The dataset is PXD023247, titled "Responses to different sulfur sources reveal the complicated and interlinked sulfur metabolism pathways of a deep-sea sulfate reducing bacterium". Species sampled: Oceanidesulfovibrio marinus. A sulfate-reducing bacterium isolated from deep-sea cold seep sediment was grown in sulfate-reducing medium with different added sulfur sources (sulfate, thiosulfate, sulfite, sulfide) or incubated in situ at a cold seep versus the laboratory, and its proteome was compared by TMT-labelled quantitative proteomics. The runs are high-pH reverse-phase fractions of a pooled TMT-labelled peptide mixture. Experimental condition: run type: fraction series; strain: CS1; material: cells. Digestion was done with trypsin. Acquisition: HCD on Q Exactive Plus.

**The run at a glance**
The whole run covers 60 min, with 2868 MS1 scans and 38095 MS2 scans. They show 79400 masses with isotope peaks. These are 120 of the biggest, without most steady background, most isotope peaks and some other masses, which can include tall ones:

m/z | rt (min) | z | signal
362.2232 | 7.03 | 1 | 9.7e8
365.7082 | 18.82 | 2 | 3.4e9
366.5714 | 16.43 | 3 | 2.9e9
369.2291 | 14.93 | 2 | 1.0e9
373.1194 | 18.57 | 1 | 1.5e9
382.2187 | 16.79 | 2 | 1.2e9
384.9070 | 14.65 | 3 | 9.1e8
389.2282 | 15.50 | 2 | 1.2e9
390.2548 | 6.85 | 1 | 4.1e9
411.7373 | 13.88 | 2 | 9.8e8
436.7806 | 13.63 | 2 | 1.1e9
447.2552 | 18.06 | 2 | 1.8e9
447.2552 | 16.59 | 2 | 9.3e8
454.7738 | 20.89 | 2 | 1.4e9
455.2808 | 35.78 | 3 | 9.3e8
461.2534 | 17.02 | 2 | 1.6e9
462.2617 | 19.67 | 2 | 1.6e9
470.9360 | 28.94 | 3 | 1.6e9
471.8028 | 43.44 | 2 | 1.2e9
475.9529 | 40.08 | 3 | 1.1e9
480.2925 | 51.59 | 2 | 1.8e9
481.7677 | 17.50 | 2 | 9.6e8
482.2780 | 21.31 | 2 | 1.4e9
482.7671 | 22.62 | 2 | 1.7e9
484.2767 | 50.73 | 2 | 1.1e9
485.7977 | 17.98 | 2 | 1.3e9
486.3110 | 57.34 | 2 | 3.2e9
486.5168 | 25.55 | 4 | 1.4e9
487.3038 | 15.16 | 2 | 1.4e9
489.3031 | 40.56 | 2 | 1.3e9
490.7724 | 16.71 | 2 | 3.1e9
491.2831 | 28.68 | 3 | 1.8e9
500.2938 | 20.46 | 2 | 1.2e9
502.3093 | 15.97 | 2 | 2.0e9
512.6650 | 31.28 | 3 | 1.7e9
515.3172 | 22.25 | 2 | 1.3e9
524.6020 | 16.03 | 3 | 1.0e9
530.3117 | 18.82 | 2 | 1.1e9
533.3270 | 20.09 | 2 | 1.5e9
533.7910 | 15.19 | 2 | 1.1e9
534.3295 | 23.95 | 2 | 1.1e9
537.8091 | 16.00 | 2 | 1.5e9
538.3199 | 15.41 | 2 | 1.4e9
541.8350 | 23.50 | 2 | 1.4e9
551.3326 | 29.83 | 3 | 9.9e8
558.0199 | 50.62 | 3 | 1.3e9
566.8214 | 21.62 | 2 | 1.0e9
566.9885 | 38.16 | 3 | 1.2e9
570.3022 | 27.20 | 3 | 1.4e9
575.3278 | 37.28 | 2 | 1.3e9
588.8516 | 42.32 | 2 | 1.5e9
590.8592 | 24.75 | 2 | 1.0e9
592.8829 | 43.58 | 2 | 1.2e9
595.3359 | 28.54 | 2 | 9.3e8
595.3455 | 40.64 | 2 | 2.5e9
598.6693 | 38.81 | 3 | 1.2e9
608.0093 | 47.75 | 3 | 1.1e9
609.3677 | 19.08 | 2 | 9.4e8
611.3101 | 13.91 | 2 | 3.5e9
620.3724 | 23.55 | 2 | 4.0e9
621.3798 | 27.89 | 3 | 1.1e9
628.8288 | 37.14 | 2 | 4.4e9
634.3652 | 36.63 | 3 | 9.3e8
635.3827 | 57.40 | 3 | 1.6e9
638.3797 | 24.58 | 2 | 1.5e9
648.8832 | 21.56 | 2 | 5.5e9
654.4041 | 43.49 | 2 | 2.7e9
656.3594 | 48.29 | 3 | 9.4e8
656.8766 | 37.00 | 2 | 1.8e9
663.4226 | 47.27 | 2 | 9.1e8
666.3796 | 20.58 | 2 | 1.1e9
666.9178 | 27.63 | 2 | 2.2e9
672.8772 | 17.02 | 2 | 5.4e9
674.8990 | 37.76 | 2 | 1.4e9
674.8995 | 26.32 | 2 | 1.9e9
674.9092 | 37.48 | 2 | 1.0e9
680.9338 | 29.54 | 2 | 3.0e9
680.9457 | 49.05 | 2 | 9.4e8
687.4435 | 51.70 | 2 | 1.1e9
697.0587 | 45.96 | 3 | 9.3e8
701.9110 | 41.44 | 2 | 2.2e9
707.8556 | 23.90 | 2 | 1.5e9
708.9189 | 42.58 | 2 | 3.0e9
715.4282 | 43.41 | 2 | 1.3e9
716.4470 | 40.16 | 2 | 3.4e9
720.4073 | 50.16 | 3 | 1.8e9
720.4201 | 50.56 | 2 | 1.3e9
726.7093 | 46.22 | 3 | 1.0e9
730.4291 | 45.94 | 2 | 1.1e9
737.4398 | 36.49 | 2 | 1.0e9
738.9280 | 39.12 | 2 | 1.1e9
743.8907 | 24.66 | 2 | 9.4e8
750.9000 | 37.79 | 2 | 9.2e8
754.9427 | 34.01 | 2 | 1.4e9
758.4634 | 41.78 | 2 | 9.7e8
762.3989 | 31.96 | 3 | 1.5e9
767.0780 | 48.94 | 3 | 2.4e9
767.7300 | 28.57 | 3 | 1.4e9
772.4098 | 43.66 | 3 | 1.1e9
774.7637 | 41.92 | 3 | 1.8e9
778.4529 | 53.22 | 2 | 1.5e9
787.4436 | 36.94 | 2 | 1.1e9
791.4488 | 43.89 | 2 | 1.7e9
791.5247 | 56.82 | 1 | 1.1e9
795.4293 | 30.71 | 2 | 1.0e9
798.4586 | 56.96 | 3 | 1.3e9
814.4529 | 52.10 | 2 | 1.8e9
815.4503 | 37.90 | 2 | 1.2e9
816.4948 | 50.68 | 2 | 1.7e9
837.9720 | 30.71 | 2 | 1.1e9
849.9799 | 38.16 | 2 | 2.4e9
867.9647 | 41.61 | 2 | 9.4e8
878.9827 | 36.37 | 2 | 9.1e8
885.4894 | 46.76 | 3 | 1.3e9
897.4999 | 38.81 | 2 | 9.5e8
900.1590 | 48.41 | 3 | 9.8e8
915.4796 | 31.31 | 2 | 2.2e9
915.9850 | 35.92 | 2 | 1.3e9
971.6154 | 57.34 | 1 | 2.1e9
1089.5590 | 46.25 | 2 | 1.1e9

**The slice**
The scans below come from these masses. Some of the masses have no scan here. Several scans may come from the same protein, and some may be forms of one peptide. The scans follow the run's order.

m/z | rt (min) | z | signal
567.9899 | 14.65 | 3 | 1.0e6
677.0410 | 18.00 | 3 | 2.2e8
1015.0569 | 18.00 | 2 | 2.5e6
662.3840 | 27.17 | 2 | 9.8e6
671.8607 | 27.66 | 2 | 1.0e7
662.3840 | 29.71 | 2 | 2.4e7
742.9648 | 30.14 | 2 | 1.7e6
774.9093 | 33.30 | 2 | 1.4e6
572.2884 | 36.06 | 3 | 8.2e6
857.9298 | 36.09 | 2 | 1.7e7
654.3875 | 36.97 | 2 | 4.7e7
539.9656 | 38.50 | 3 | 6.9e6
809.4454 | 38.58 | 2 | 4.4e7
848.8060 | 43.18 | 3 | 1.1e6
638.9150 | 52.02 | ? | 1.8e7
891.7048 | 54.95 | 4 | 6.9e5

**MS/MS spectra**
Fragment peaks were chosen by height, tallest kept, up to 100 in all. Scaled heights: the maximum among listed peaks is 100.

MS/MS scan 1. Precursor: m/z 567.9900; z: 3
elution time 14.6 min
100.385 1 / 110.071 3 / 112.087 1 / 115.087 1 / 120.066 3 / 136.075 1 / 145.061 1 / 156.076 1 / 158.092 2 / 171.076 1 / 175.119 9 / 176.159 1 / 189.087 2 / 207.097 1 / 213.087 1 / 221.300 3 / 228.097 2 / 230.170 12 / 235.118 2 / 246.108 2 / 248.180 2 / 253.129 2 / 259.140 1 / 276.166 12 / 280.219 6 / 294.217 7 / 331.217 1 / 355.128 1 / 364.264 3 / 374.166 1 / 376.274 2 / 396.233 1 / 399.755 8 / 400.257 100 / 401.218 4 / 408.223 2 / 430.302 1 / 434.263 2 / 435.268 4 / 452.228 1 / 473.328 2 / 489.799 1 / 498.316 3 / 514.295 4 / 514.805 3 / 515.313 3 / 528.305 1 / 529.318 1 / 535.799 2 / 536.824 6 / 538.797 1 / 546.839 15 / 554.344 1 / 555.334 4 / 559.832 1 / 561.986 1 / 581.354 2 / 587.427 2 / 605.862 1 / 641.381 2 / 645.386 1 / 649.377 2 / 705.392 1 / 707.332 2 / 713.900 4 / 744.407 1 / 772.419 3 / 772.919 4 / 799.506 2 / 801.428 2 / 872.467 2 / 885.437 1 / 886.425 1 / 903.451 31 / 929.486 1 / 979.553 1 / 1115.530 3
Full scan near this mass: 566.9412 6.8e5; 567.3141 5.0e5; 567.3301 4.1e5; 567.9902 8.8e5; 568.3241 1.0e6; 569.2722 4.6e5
Peptide: [+229.1629]-K[+229.1629]PDPVTNSETR
Est. probability: 99%
Ions assigned: b(3)++ 400.257 | y(8) 903.451 | y(2) 276.166 | cleaved tag 230.170 | y(1) 175.119 | b(1)++ 294.217 | b(9)++ 713.900 | b(5)++ 498.316 | y(10) 1115.530 | b(1) 587.427 | y(1)-NH3 158.092 | y(6) 707.332 | b(8)++ 649.377 | b(3) 799.506 | imm. R-NH3 112.087 | internal-PD 213.087 | b(7)++ 605.862 | b(5)-NH3++ 489.799 | y(8)-H2O 885.437 | y(2)-NH3 259.140 | y(8)++ 452.228 | precursor-H2O+++ 561.986 | y(8)-NH3 886.425 | b(9)-NH3++ 705.392

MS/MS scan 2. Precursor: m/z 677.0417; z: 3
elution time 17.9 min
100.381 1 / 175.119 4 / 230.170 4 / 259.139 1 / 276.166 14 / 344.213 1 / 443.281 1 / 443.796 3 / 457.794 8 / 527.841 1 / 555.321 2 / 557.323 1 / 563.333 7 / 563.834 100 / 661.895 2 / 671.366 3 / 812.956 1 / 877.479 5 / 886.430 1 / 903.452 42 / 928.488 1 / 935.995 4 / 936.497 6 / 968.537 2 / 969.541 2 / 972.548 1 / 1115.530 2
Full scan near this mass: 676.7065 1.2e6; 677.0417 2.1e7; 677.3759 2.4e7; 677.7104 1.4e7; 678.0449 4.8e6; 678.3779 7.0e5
Compared with scan 1, this peptide measures about 327.16 Da heavier. Recurring here: that scan's y(1), y(2), y(8) and y(10). Moved by the same mass, divided by the ion's charge: scan 1's b(1)++ to 457.794 (b(4)++ here), b(3)++ to 563.834 (b(6)++ here), b(5)++ to 661.895 (b(8)++ here), b(8)++ to 812.956 (b(11)++ here), b(9)++ to 877.479 (b(12)++ here).
Peptide: [+229.1629]-NVNK[+229.1629]PDPVTNSETR
Est. probability: 99%
Ions assigned: b(6)++ 563.834 | y(8) 903.452 | y(2) 276.166 | b(4)++ 457.794 | b(12)++ 877.479 | cleaved tag 230.170 | y(1) 175.119 | precursor-NH3+++ 671.366 | y(10) 1115.530 | b(8)++ 661.895 | b(6)-NH3++ 555.321 | b(1) 344.213 | b(2) 443.281 | y(2)-NH3 259.139 | b(11)++ 812.956 | b(3) 557.323 | y(8)-NH3 886.430

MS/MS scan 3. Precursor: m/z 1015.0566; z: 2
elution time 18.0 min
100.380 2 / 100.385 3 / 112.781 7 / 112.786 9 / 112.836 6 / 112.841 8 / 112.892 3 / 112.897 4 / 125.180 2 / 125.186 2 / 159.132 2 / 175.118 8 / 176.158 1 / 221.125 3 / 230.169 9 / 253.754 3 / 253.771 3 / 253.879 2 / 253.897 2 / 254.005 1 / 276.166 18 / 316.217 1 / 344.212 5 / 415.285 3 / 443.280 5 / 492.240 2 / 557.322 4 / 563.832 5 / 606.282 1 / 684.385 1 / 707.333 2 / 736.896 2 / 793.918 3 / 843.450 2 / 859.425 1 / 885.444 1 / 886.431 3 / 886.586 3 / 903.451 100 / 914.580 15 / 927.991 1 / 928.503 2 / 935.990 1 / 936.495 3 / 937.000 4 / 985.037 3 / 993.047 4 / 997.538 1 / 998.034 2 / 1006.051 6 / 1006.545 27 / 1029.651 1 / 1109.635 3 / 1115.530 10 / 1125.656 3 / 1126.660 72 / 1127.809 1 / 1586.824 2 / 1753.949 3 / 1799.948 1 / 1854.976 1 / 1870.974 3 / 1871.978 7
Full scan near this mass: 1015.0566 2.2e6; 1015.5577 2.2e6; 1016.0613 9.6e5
Same neutral mass as scan 2, in a different charge state and at about the same time. Shared peaks include scan 2's b(1), b(2), b(3), y(1), y(2), y(8) and y(10).
Peptide: [+229.1629]-NVNK[+229.1629]PDPVTNSETR
Est. probability: 99%
Ions assigned: y(8) 903.451 | b(6) 1126.660 | precursor-NH3++ 1006.545 | y(2) 276.166 | b(4) 914.580 | y(10) 1115.530 | cleaved tag 230.169 | y(1) 175.118 | precursor-H2O++ 1006.051 | b(1) 344.212 | b(2) 443.280 | b(3) 557.322 | a(4) 886.586 | a(2) 415.285 | y(8)-NH3 886.431 | b(12) 1753.949 | b(6)-NH3 1109.635 | y(12)++ 793.918 | y(13)++ 843.450 | y(6) 707.333 | y(12) 1586.824 | y(4) 492.240 | y(11)++ 736.896 | b(13) 1854.976 | y(5) 606.282 | y(8)-H2O 885.444 | b(13)++ 927.991 | internal-NK[+229.1629]PD 684.385 | a(1) 316.217

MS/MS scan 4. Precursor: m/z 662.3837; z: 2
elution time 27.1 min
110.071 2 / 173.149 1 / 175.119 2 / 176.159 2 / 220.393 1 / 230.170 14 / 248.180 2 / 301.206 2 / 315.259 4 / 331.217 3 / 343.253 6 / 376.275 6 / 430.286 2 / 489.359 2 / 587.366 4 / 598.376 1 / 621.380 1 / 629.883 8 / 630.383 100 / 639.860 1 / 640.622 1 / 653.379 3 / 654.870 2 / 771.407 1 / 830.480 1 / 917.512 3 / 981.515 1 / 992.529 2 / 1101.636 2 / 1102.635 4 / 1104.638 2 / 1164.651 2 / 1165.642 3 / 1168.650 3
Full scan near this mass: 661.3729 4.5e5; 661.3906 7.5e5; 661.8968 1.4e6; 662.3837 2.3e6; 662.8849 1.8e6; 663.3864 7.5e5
Peptide: [+229.1629]-ISM[+15.9949]EELK[+229.1629]
Est. probability: 90%
Ions assigned: precursor-CH4SO++ 630.383 | cleaved tag 230.170 | y(1) 376.275 | b(1) 343.253 | a(1) 315.259 | y(6)-CH4SO 917.512 | precursor-H2O++ 653.379 | y(2) 489.359 | b(2) 430.286 | y(6) 981.515 | b(5)-CH4SO 771.407 | y(5)-CH4SO 830.480

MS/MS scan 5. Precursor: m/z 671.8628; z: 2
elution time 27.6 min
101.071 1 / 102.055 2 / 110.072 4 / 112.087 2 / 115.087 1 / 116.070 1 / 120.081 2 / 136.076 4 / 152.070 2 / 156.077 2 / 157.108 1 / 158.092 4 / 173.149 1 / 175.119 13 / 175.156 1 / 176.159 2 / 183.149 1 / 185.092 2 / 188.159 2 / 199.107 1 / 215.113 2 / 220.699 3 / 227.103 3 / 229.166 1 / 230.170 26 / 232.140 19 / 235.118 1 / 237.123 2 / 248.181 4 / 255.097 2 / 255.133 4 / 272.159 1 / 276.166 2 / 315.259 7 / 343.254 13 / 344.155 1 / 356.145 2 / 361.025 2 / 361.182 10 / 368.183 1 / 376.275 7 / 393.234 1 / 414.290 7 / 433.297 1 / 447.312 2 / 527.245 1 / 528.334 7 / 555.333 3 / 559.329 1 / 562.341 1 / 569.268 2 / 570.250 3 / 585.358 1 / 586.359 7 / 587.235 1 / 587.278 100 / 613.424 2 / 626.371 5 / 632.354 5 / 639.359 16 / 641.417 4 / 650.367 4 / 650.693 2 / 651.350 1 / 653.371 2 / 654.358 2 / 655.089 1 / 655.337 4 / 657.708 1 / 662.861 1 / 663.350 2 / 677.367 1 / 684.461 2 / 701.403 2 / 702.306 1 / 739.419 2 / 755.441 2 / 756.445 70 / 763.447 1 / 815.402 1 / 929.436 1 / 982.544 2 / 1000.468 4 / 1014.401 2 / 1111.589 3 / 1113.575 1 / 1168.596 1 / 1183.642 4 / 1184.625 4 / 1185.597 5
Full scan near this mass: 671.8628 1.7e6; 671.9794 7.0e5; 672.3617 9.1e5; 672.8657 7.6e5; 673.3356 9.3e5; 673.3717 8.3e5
Peptide: [+229.1629]-LANIDPEEGR
Est. probability: 99%
Ions assigned: y(5) 587.278 | b(5) 756.445 | cleaved tag 230.170 | y(2) 232.140 | b(1) 343.254 | y(1) 175.119 | y(3) 361.182 | a(1) 315.259 | b(3) 528.334 | b(2) 414.290 | y(9) 1000.468 | b(4) 641.417 | y(1)-NH3 158.092 | y(5)-NH3 570.250 | b(8) 1111.589 | internal-PE 227.103 | b(7) 982.544 | precursor-NH3++ 663.350 | internal-PEE 356.145 | b(5)-NH3 739.419 | a(4) 613.424 | y(2)-NH3 215.113 | imm. R-NH3 112.087 | y(5)-H2O 569.268 | imm. E 102.055 | precursor-H2O++ 662.861 | y(8) 929.436 | y(1)-H2O 157.108 | b(9) 1168.596 | y(3)-NH3 344.155 | internal-PE-CO 199.107 | y(6) 702.306

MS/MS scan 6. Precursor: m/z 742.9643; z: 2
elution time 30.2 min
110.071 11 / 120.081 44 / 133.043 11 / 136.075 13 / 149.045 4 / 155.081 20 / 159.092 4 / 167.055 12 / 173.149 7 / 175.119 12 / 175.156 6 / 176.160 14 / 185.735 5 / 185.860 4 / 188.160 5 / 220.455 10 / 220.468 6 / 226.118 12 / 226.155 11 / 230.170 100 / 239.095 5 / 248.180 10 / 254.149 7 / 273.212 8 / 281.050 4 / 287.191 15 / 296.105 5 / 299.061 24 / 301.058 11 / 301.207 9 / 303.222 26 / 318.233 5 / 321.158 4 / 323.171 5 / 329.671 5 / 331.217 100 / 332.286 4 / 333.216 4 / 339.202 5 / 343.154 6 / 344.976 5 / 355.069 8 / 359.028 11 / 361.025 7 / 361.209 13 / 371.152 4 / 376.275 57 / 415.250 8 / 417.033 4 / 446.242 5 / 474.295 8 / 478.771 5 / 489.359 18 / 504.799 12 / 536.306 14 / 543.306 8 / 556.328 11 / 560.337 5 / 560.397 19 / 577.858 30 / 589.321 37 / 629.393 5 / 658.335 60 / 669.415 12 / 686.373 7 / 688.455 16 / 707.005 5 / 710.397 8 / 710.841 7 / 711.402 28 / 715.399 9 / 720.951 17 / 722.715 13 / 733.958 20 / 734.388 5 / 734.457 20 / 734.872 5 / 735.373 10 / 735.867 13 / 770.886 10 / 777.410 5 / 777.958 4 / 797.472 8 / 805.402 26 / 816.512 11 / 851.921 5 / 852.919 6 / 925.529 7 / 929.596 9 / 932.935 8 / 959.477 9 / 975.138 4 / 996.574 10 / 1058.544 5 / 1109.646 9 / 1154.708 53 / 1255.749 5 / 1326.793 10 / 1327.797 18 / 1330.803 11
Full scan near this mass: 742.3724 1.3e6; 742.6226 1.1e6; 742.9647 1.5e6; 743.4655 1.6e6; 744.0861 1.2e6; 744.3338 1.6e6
Peptide: [+229.1629]-TPQLQQAIK[+229.1629]
Est. probability: 99%
Ions assigned: cleaved tag 230.170 | b(1) 331.217 | y(1) 376.275 | y(8) 1154.708 | y(8)++ 577.858 | a(1) 303.222 | precursor-H2O++ 13C 734.457 | precursor-H2O++ 733.958 | y(3) 560.397 | y(2) 489.359 | y(4) 688.455 | b(4) 669.415 | b(3) 556.328 | y(5) 816.512 | b(7) 996.574 | b(8) 1109.646 | y(6) 929.596 | b(5) 797.472 | b(6) 925.529 | internal-PQL 339.202

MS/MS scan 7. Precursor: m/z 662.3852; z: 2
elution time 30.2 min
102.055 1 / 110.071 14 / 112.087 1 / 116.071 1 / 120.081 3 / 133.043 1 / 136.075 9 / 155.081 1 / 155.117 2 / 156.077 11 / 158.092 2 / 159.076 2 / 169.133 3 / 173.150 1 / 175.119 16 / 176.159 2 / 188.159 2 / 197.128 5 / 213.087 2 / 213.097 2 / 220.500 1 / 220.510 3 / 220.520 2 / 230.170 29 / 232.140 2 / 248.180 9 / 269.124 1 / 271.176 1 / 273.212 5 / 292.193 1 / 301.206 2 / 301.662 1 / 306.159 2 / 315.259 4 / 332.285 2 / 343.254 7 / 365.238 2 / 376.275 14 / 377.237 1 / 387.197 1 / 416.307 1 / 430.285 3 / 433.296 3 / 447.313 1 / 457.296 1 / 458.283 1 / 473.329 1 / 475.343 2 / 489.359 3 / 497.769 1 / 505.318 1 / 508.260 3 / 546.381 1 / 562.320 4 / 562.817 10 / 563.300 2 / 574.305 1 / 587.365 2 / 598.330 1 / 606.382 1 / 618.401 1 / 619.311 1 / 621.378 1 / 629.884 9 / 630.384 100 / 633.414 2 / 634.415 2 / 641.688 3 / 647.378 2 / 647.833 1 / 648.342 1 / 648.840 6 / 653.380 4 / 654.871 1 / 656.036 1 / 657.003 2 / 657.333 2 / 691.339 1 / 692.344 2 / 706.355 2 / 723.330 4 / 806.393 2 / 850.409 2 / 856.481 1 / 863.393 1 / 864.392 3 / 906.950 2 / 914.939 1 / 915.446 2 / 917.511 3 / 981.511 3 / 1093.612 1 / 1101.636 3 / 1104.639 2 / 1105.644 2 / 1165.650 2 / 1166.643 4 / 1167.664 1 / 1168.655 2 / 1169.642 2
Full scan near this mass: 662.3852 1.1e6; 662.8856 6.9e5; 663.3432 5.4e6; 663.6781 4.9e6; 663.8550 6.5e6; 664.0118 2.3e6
Same precursor as scan 4, but 3 min later. The peaks in common include scan 4's b(1), b(2), y(1), y(2) and y(6).
Peptide: [+229.1629]-ISM[+15.9949]EELK[+229.1629]
Est. probability: 90%
Ions assigned: precursor-CH4SO++ 630.384 | cleaved tag 230.170 | y(1) 376.275 | b(1) 343.254 | precursor-H2O++ 653.380 | a(1) 315.259 | y(6)-CH4SO 917.511 | y(2) 489.359 | b(2) 430.285 | y(6) 981.511 | imm. E 102.055 | y(3) 618.401

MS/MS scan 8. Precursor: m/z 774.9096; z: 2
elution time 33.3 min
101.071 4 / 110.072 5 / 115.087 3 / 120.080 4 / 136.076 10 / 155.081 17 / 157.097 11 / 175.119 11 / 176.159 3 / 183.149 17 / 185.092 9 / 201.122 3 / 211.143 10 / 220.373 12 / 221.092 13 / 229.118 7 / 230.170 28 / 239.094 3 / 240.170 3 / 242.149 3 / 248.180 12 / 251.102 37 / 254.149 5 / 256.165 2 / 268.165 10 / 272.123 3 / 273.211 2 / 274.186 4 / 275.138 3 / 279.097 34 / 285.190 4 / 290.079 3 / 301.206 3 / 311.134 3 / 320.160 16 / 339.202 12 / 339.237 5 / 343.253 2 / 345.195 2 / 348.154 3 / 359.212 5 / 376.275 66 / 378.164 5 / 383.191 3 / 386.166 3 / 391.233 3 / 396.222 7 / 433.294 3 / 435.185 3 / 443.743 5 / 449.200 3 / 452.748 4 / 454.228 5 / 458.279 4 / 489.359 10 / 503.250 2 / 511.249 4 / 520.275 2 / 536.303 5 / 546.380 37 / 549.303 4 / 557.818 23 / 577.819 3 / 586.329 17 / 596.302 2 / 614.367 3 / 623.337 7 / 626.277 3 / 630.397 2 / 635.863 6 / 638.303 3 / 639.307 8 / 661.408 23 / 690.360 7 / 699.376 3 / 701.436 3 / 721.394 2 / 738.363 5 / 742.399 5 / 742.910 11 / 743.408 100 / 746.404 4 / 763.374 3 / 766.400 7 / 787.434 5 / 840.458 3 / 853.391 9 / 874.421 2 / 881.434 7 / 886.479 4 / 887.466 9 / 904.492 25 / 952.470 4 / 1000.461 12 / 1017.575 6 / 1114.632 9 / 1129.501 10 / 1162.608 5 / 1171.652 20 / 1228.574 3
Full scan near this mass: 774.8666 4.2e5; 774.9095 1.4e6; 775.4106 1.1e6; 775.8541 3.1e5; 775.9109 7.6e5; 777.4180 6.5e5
Peptide: DYVGPLQDDGIK[+229.1629]
Est. probability: 99%
Ions assigned: y(1) 376.275 | y(3) 546.380 | a(2) 251.102 | b(2) 279.097 | cleaved tag 230.170 | y(6) 904.492 | y(4) 661.408 | y(8)++ 557.818 | y(9) 1171.652 | internal-GP 155.081 | internal-PL-CO 183.149 | y(9)++ 586.329 | internal-YVG 320.160 | internal-PLQ 339.202 | internal-VG 157.097 | internal-PL 211.143 | internal-GPL 268.165 | imm. Y 136.076 | y(2) 489.359 | y(6)-NH3 887.466 | y(8) 1114.632 | internal-GPLQ 396.222 | precursor-NH3++ 766.400 | y(10)++ 635.863 | y(7) 1017.575 | internal-PLQD 454.228 | internal-VGP 254.149 | b(3) 378.164 | y(6)-H2O++ 443.743 | y(6)++ 452.748 | y(6)-H2O 886.479 | y(8)-NH3++ 549.303 | imm. Q 101.071 | b(4) 435.185 | y(9)-NH3++ 577.819 | internal-PLQDDG 626.277 | internal-LQ 242.149

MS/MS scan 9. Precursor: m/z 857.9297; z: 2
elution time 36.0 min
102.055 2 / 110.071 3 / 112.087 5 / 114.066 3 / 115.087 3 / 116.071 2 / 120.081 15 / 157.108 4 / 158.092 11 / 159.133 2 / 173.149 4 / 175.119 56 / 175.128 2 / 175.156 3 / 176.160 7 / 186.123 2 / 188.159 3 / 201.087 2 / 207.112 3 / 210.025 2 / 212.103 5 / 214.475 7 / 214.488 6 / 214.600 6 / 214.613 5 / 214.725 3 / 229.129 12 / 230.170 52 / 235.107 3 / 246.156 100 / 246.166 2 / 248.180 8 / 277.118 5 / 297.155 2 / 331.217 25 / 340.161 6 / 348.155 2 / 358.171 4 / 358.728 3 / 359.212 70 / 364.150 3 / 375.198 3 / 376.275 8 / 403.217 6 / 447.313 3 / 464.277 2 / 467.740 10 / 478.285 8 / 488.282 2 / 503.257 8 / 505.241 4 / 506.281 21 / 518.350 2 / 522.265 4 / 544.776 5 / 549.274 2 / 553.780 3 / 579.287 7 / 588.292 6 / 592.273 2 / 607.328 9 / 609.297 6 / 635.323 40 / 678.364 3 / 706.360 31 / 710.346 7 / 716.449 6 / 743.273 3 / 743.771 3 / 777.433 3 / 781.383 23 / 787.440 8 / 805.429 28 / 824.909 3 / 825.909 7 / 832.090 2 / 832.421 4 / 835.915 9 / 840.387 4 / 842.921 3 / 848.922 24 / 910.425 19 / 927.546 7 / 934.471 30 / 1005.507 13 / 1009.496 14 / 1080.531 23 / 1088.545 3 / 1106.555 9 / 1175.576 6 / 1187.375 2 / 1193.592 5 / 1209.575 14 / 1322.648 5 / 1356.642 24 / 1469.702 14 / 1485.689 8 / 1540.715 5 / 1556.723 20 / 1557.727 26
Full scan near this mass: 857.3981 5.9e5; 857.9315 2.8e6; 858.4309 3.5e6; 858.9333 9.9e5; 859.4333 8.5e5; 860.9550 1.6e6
Peptide: [+229.1629]-EFEAVEATSFEAR
Est. probability: 99%
Ions assigned: y(2) 246.156 | b(1) 359.212 | y(1) 175.119 | cleaved tag 230.170 | b(3) 635.323 | b(4) 706.360 | b(6) 934.471 | b(5) 805.429 | a(1) 331.217 | precursor-H2O++ 848.922 | y(12) 1356.642 | y(7) 781.383 | y(10) 1080.531 | b(2) 506.281 | y(8) 910.425 | imm. F 120.081 | b(11) 1469.702 | y(11) 1209.575 | y(9) 1009.496 | b(7) 1005.507 | y(2)-NH3 229.129 | y(1)-NH3 158.092 | a(3) 607.328 | b(8) 1106.555 | a(2) 478.285 | y(6) 710.346 | b(9)-H2O 1175.576 | y(5) 609.297 | b(10)-H2O 1322.648 | internal-FE 277.118 | b(9) 1193.592 | imm. R-NH3 112.087 | y(4) 522.265 | y(1)-H2O 157.108 | y(4)-NH3 505.241 | y(3)-NH3 358.171 | a(4) 678.364 | internal-SFE 364.150 | a(5) 777.433 | internal-SF 235.107 | internal-SF-CO 207.112 | y(3) 375.198 | b(8)-H2O 1088.545 | imm. E 102.055 | y(5)-NH3 592.273 | internal-EA 201.087 | internal-FEA 348.155

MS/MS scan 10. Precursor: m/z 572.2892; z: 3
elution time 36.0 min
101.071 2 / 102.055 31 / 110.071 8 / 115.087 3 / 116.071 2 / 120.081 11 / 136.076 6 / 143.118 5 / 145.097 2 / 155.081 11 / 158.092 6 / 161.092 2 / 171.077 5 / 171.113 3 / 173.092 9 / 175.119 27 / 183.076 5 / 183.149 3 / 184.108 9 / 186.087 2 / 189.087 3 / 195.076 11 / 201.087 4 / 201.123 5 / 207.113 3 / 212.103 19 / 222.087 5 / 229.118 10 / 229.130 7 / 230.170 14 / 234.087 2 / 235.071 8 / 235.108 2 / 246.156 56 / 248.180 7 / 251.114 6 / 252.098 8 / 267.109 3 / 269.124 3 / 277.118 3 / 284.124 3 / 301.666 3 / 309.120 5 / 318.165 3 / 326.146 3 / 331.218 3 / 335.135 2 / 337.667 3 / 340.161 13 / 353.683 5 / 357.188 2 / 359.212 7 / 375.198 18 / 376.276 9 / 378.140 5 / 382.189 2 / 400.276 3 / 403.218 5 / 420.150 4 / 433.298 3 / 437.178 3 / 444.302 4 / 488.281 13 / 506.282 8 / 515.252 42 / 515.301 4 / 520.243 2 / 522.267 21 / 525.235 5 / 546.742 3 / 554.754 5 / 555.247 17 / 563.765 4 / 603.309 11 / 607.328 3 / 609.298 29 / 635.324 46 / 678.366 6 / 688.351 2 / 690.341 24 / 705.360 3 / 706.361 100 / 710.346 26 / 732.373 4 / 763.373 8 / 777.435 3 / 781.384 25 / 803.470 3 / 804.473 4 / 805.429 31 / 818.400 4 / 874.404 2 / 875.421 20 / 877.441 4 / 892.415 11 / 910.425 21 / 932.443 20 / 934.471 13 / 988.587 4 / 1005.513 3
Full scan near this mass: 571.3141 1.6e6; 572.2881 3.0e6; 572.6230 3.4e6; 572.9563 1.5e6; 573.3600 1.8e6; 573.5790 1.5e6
Same neutral mass as scan 9, in a different charge state and at about the same time. The peaks in common include scan 9's y(1), y(2), y(3), y(4), y(5), y(6), y(7) and y(8).
Peptide: [+229.1629]-EFEAVEATSFEAR
Est. probability: 99%
Ions assigned: b(4) 706.361 | y(2) 246.156 | b(3) 635.324 | b(5) 805.429 | imm. E 102.055 | y(5) 609.298 | y(1) 175.119 | y(6) 710.346 | y(7) 781.384 | y(4) 522.267 | y(8) 910.425 | y(3) 375.198 | cleaved tag 230.170 | b(6) 934.471 | imm. F 120.081 | internal-AT-H2O 155.081 | y(8)-H2O 892.415 | internal-VE 229.118 | internal-AT 173.092 | b(2) 506.282 | y(7)-H2O 763.373 | y(2)-NH3 229.130 | b(1) 359.212 | y(1)-NH3 158.092 | a(4) 678.366 | internal-VE-CO 201.123 | internal-TS-H2O 171.077 | internal-EA-H2O 183.076 | internal-AV-CO 143.118 | internal-EA 201.087 | internal-AV 171.113 | internal-SF-CO 207.113 | b(7) 1005.513 | a(5) 777.435 | a(1) 331.218 | internal-FE 277.118 | a(3) 607.328 | internal-TS 189.087 | y(3)-H2O 357.188 | y(7)-H2O++ 382.189 | internal-AT-CO 145.097 | internal-TS-CO 161.092 | b(4)-H2O 688.351 | internal-SF 235.108

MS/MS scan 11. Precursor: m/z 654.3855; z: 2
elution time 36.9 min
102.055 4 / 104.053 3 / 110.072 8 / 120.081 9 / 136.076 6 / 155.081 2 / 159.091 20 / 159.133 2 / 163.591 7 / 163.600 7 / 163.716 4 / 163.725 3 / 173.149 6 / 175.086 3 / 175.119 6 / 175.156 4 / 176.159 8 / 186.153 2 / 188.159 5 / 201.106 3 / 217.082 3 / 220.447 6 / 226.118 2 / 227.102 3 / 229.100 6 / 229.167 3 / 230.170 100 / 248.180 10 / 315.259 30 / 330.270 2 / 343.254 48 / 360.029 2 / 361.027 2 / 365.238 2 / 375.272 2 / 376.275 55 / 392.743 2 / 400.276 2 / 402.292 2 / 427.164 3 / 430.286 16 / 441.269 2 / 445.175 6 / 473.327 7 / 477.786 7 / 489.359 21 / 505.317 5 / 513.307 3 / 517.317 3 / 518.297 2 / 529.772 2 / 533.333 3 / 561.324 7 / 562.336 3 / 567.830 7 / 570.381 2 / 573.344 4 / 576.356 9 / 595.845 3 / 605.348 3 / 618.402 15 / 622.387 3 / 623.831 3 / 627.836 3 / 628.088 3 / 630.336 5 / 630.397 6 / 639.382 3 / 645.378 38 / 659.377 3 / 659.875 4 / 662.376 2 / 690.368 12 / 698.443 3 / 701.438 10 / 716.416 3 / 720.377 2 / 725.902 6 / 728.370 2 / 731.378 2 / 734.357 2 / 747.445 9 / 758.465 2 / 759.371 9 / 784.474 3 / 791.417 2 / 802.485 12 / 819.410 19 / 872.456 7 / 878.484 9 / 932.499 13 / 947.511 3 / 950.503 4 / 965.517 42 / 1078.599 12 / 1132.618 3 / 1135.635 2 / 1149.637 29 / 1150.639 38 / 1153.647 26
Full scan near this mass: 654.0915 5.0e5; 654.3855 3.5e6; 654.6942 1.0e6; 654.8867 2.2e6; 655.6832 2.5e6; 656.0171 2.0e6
Against scan 4, the neutral mass is about 16.00 Da lighter. Shared peaks include scan 4's b(1), b(2), y(1) and y(2). Moved by the same mass: that scan's y(6) to 965.517.
Peptide: [+229.1629]-ISMEELK[+229.1629]
Est. probability: 99%
Ions assigned: cleaved tag 230.170 | y(1) 376.275 | b(1) 343.254 | y(6) 965.517 | precursor-H2O++ 645.378 | a(1) 315.259 | y(2) 489.359 | b(5) 819.410 | b(2) 430.286 | y(3) 618.402 | b(6) 932.499 | b(4) 690.368 | y(5) 878.484 | y(4) 747.445 | b(3) 561.324 | imm. E 102.055 | a(3) 533.333 | imm. M 104.053 | y(6)-H2O 947.511 | a(5) 791.417 | a(4) 662.376 | a(2) 402.292

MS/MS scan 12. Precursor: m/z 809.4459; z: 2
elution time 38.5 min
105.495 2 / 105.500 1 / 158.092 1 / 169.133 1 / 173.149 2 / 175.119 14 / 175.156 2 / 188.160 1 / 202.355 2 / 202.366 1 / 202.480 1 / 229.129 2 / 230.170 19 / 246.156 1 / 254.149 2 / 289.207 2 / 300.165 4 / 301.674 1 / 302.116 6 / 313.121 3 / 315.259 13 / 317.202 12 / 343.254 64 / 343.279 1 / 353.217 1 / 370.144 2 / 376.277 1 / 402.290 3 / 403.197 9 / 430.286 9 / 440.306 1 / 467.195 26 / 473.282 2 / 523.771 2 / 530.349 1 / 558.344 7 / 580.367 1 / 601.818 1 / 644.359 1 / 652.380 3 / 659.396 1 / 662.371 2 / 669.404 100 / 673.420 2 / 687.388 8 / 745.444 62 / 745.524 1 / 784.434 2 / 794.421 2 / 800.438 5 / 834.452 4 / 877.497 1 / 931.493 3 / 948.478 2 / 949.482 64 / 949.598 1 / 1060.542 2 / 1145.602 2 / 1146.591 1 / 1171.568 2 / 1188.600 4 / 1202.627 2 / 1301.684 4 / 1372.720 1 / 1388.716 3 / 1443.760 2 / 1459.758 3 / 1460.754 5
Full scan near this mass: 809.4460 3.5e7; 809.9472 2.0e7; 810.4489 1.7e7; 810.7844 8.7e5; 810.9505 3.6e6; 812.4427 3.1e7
Peptide: [+229.1629]-SIQEFDPVGVAAR
Est. probability: 99%
Ions assigned: y(7) 669.404 | b(6) 949.482 | cleaved tag 230.170 | y(1) 175.119 | b(1) 317.202 | b(2) 430.286 | b(4) 687.388 | b(3) 558.344 | precursor-H2O++ 800.438 | b(10) 1301.684 | y(3)-NH3 300.165 | y(11) 1188.600 | b(5) 834.452 | y(9) 931.493 | a(2) 402.290 | y(7)-NH3 652.380 | internal-PVG 254.149 | y(5) 473.282 | y(10) 1060.542 | b(9) 1202.627 | a(1) 289.207 | b(8) 1145.602 | y(8) 784.434 | y(2)-NH3 229.129 | y(11)-NH3 1171.568 | b(12) 1443.760 | a(3) 530.349 | internal-PVGV 353.217 | a(4) 659.396 | y(2) 246.156 | b(11) 1372.720 | y(1)-NH3 158.092

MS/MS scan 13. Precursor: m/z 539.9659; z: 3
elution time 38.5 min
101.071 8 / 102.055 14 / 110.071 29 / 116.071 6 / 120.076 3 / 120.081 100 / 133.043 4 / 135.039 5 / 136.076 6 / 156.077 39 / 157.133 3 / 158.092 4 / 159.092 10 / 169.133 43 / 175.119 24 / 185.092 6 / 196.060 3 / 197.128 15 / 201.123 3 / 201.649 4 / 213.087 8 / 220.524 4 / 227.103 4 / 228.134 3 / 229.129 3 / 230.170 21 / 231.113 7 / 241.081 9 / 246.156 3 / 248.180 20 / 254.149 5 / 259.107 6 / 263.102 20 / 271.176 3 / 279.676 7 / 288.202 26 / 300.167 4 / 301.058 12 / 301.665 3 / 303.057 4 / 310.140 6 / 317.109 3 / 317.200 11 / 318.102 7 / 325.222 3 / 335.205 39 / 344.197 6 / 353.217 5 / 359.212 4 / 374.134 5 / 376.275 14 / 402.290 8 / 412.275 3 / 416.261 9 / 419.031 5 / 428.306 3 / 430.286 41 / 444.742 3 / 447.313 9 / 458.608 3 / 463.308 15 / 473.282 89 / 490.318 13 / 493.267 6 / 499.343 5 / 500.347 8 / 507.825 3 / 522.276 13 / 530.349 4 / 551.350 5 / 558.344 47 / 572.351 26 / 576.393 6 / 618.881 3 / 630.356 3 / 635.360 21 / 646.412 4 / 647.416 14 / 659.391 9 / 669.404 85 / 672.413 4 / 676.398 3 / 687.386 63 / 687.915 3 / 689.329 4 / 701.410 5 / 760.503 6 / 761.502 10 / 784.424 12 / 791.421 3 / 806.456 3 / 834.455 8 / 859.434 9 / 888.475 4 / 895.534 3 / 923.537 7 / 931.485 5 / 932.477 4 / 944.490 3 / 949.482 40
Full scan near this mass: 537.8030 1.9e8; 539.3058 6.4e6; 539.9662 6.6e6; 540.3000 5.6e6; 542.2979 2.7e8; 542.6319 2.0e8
Same neutral mass as scan 12, at another charge and at about the same time. Recurring here: that scan's b(4), b(5), b(6), y(1), y(2), y(5), y(7) and y(8).
Peptide: [+229.1629]-SIQEFDPVGVAAR
Est. probability: 99%
Ions assigned: imm. F 120.081 | y(5) 473.282 | y(7) 669.404 | b(4) 687.386 | b(3) 558.344 | internal-PV-CO 169.133 | b(2) 430.286 | b(6) 949.482 | y(7)++ 335.205 | y(6) 572.351 | y(1) 175.119 | cleaved tag 230.170 | internal-FD 263.102 | internal-PV 197.128 | imm. E 102.055 | y(8) 784.424 | b(1) 317.200 | y(4) 416.261 | a(4) 659.391 | imm. Q 101.071 | internal-DP 213.087 | a(2) 402.290 | b(5) 834.455 | internal-DP-CO 185.092 | internal-PVGV 353.217 | internal-PVG 254.149 | y(1)-NH3 158.092 | y(3)-NH3 300.167 | a(3) 530.349 | y(2)-NH3 229.129 | internal-GVA 228.134 | y(2) 246.156 | a(5) 806.456 | b(2)-H2O 412.275

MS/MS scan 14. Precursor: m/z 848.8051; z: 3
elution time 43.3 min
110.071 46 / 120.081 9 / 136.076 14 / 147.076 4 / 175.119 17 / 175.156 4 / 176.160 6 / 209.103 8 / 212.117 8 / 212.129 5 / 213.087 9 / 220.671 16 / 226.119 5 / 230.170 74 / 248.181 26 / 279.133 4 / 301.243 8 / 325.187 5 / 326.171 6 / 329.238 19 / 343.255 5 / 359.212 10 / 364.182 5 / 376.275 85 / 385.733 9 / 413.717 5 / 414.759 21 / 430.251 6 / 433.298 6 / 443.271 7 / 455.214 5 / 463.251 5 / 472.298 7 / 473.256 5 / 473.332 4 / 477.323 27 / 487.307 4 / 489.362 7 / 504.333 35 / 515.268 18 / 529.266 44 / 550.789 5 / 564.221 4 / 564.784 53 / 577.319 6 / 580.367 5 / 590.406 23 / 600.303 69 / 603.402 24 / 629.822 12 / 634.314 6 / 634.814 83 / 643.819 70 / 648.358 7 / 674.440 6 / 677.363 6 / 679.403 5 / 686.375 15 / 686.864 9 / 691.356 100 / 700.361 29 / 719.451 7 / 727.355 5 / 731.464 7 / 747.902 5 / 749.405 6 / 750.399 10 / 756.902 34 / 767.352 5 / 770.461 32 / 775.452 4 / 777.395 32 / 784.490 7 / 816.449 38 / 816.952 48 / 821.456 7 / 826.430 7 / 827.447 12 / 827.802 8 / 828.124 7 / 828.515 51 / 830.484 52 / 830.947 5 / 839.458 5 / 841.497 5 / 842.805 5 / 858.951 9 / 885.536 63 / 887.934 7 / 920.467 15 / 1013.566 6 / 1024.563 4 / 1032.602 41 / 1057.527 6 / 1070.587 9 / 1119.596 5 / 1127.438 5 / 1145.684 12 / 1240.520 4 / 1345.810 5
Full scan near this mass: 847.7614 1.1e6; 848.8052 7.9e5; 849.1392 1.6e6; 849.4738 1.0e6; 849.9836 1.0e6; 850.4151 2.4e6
Peptide: [+229.1629]-VQQYGDHAASLLFGPGAVQK[+229.1629]
Est. probability: 99%
Ions assigned: b(11)-H2O++ 691.356 | y(1) 376.275 | b(10)-H2O++ 634.814 | cleaved tag 230.170 | b(10)++ 643.819 | b(9)++ 600.303 | y(7) 885.536 | b(8)++ 564.784 | y(6) 828.515 | imm. H 110.071 | b(7)++ 529.266 | y(8) 1032.602 | y(2) 504.333 | b(12)++ 756.902 | b(11)++ 700.361 | y(3) 603.402 | y(6)++ 414.759 | b(1) 329.238 | b(6) 920.467 | imm. Y 136.076 | y(9) 1145.684 | b(14)++ 858.951 | imm. F 120.081 | internal-HA 209.103 | a(1) 301.243 | y(5) 731.464 | y(7)++ 443.271 | y(4) 674.440 | b(7) 1057.527 | internal-PGA 226.119 | internal-PGAV 325.187 | b(12)-H2O++ 747.902 | precursor-H2O+++ 842.805 | y(11) 1345.810 | y(2)-NH3 487.307

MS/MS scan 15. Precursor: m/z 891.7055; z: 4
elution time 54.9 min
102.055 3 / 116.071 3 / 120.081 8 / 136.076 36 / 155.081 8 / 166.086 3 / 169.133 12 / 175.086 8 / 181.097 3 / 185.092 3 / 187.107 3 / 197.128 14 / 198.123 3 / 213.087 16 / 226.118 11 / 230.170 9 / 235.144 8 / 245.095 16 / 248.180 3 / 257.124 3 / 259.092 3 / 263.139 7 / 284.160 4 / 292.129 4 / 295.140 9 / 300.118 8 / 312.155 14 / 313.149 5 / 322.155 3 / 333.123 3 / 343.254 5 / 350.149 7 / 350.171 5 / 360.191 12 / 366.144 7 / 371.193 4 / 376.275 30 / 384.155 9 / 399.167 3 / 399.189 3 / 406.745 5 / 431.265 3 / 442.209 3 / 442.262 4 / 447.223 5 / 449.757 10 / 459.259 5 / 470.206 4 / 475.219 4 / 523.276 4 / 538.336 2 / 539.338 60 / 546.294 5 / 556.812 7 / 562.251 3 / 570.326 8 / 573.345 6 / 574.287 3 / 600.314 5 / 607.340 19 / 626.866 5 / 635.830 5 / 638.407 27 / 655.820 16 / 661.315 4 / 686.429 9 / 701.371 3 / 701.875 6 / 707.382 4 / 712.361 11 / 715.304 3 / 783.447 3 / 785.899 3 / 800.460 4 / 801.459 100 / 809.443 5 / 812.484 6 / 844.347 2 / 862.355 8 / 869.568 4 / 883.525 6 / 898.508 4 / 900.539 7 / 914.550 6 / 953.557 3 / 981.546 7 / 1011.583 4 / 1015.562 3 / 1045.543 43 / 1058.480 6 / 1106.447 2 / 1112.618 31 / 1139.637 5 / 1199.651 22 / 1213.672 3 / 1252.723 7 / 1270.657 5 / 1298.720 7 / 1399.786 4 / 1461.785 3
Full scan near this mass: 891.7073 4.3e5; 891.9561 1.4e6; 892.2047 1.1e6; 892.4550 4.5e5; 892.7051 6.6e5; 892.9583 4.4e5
Peptide: [+229.1629]-LTELDPM[+15.9949]PGASFGSEEPVYVSPDVYVYK[+229.1629]
Est. probability: 98%
Ions assigned: b(5) 801.459 | y(2) 539.338 | b(7) 1045.543 | imm. Y 136.076 | y(7) 1112.618 | y(1) 376.275 | y(3) 638.407 | y(8) 1199.651 | internal-PM[+15.9949] 245.095 | internal-DP 213.087 | internal-PDV 312.155 | internal-PV 197.128 | internal-PVY 360.191 | internal-PV-CO 169.133 | internal-PGA 226.118 | cleaved tag 230.170 | b(4) 686.429 | internal-SPD 300.118 | internal-VY-CO 235.144 | internal-PG 155.081 | imm. F 120.081 | y(7)++ 556.812 | internal-VY 263.139 | b(7)-CH4SO 981.546 | y(9) 1298.720 | y(5) 900.539 | b(3) 573.345 | internal-PVYVS 546.294 | b(1) 343.254 | internal-PGAS 313.149 | b(10) 1270.657 | internal-PVYV 459.259 | internal-YVS 350.171 | internal-YVSP 447.223 | internal-VSP 284.160 | y(5)-NH3++ 442.262 | internal-PDVY 475.219 | internal-SFG 292.129 | b(6) 898.508 | internal-PM[+15.9949]PGA 470.206 | internal-PM[+15.9949]PG 399.167 | internal-SP 185.092 | b(5)-H2O 783.447 | y(10) 1461.785 | internal-VS 187.107 | internal-PDVYV 574.287 | internal-VSPD 399.189 | y(6) 1015.562 | imm. E 102.055 | internal-EE 259.092

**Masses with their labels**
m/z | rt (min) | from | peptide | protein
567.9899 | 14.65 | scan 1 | [+229.1629]-K[+229.1629]PDPVTNSETR | Rap1a immunity protein domain-containing protein (A0ABX6NEF2)
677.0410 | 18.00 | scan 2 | [+229.1629]-NVNK[+229.1629]PDPVTNSETR | Rap1a immunity protein domain-containing protein (A0ABX6NEF2)
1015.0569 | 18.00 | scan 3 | [+229.1629]-NVNK[+229.1629]PDPVTNSETR | Rap1a immunity protein domain-containing protein (A0ABX6NEF2)
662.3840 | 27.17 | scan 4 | [+229.1629]-ISM[+15.9949]EELK[+229.1629] | rpoN
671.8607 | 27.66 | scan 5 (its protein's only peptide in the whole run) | [+229.1629]-LANIDPEEGR | DUF2764 family protein (A0A6P1ZGP5) (rests on one peptide)
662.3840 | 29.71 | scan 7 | [+229.1629]-ISM[+15.9949]EELK[+229.1629] | rpoN
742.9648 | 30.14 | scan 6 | [+229.1629]-TPQLQQAIK[+229.1629] | rpoN
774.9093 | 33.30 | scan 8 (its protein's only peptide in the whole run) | DYVGPLQDDGIK[+229.1629] | pdxJ (rests on one peptide)
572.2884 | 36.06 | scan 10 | [+229.1629]-EFEAVEATSFEAR | rpoN
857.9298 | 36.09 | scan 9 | [+229.1629]-EFEAVEATSFEAR | rpoN
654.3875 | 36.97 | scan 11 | [+229.1629]-ISMEELK[+229.1629] | rpoN
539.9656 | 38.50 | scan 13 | [+229.1629]-SIQEFDPVGVAAR | rpoN
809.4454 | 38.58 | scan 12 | [+229.1629]-SIQEFDPVGVAAR | rpoN
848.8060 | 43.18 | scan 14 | [+229.1629]-VQQYGDHAASLLFGPGAVQK[+229.1629] | Rap1a immunity protein domain-containing protein (A0ABX6NEF2)
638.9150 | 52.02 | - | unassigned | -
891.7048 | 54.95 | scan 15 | [+229.1629]-LTELDPM[+15.9949]PGASFGSEEPVYVSPDVYVYK[+229.1629] | rpoN

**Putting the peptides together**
- Scans 1, 2, 3 and 14: 3 peptides of Rap1a immunity protein domain-containing protein (E8L03_08585, A0ABX6NEF2). These scans cover residues 96-115 and 162-175 of its 181 residues.
- Scans 4, 6, 7, 9, 10, 11, 12, 13 and 15: 5 peptides of RNA polymerase factor sigma-54 (rpoN, A0A6P1ZBH7). These scans cover residues 18-26, 101-113, 178-190, 235-241 and 247-274 of its 471 residues.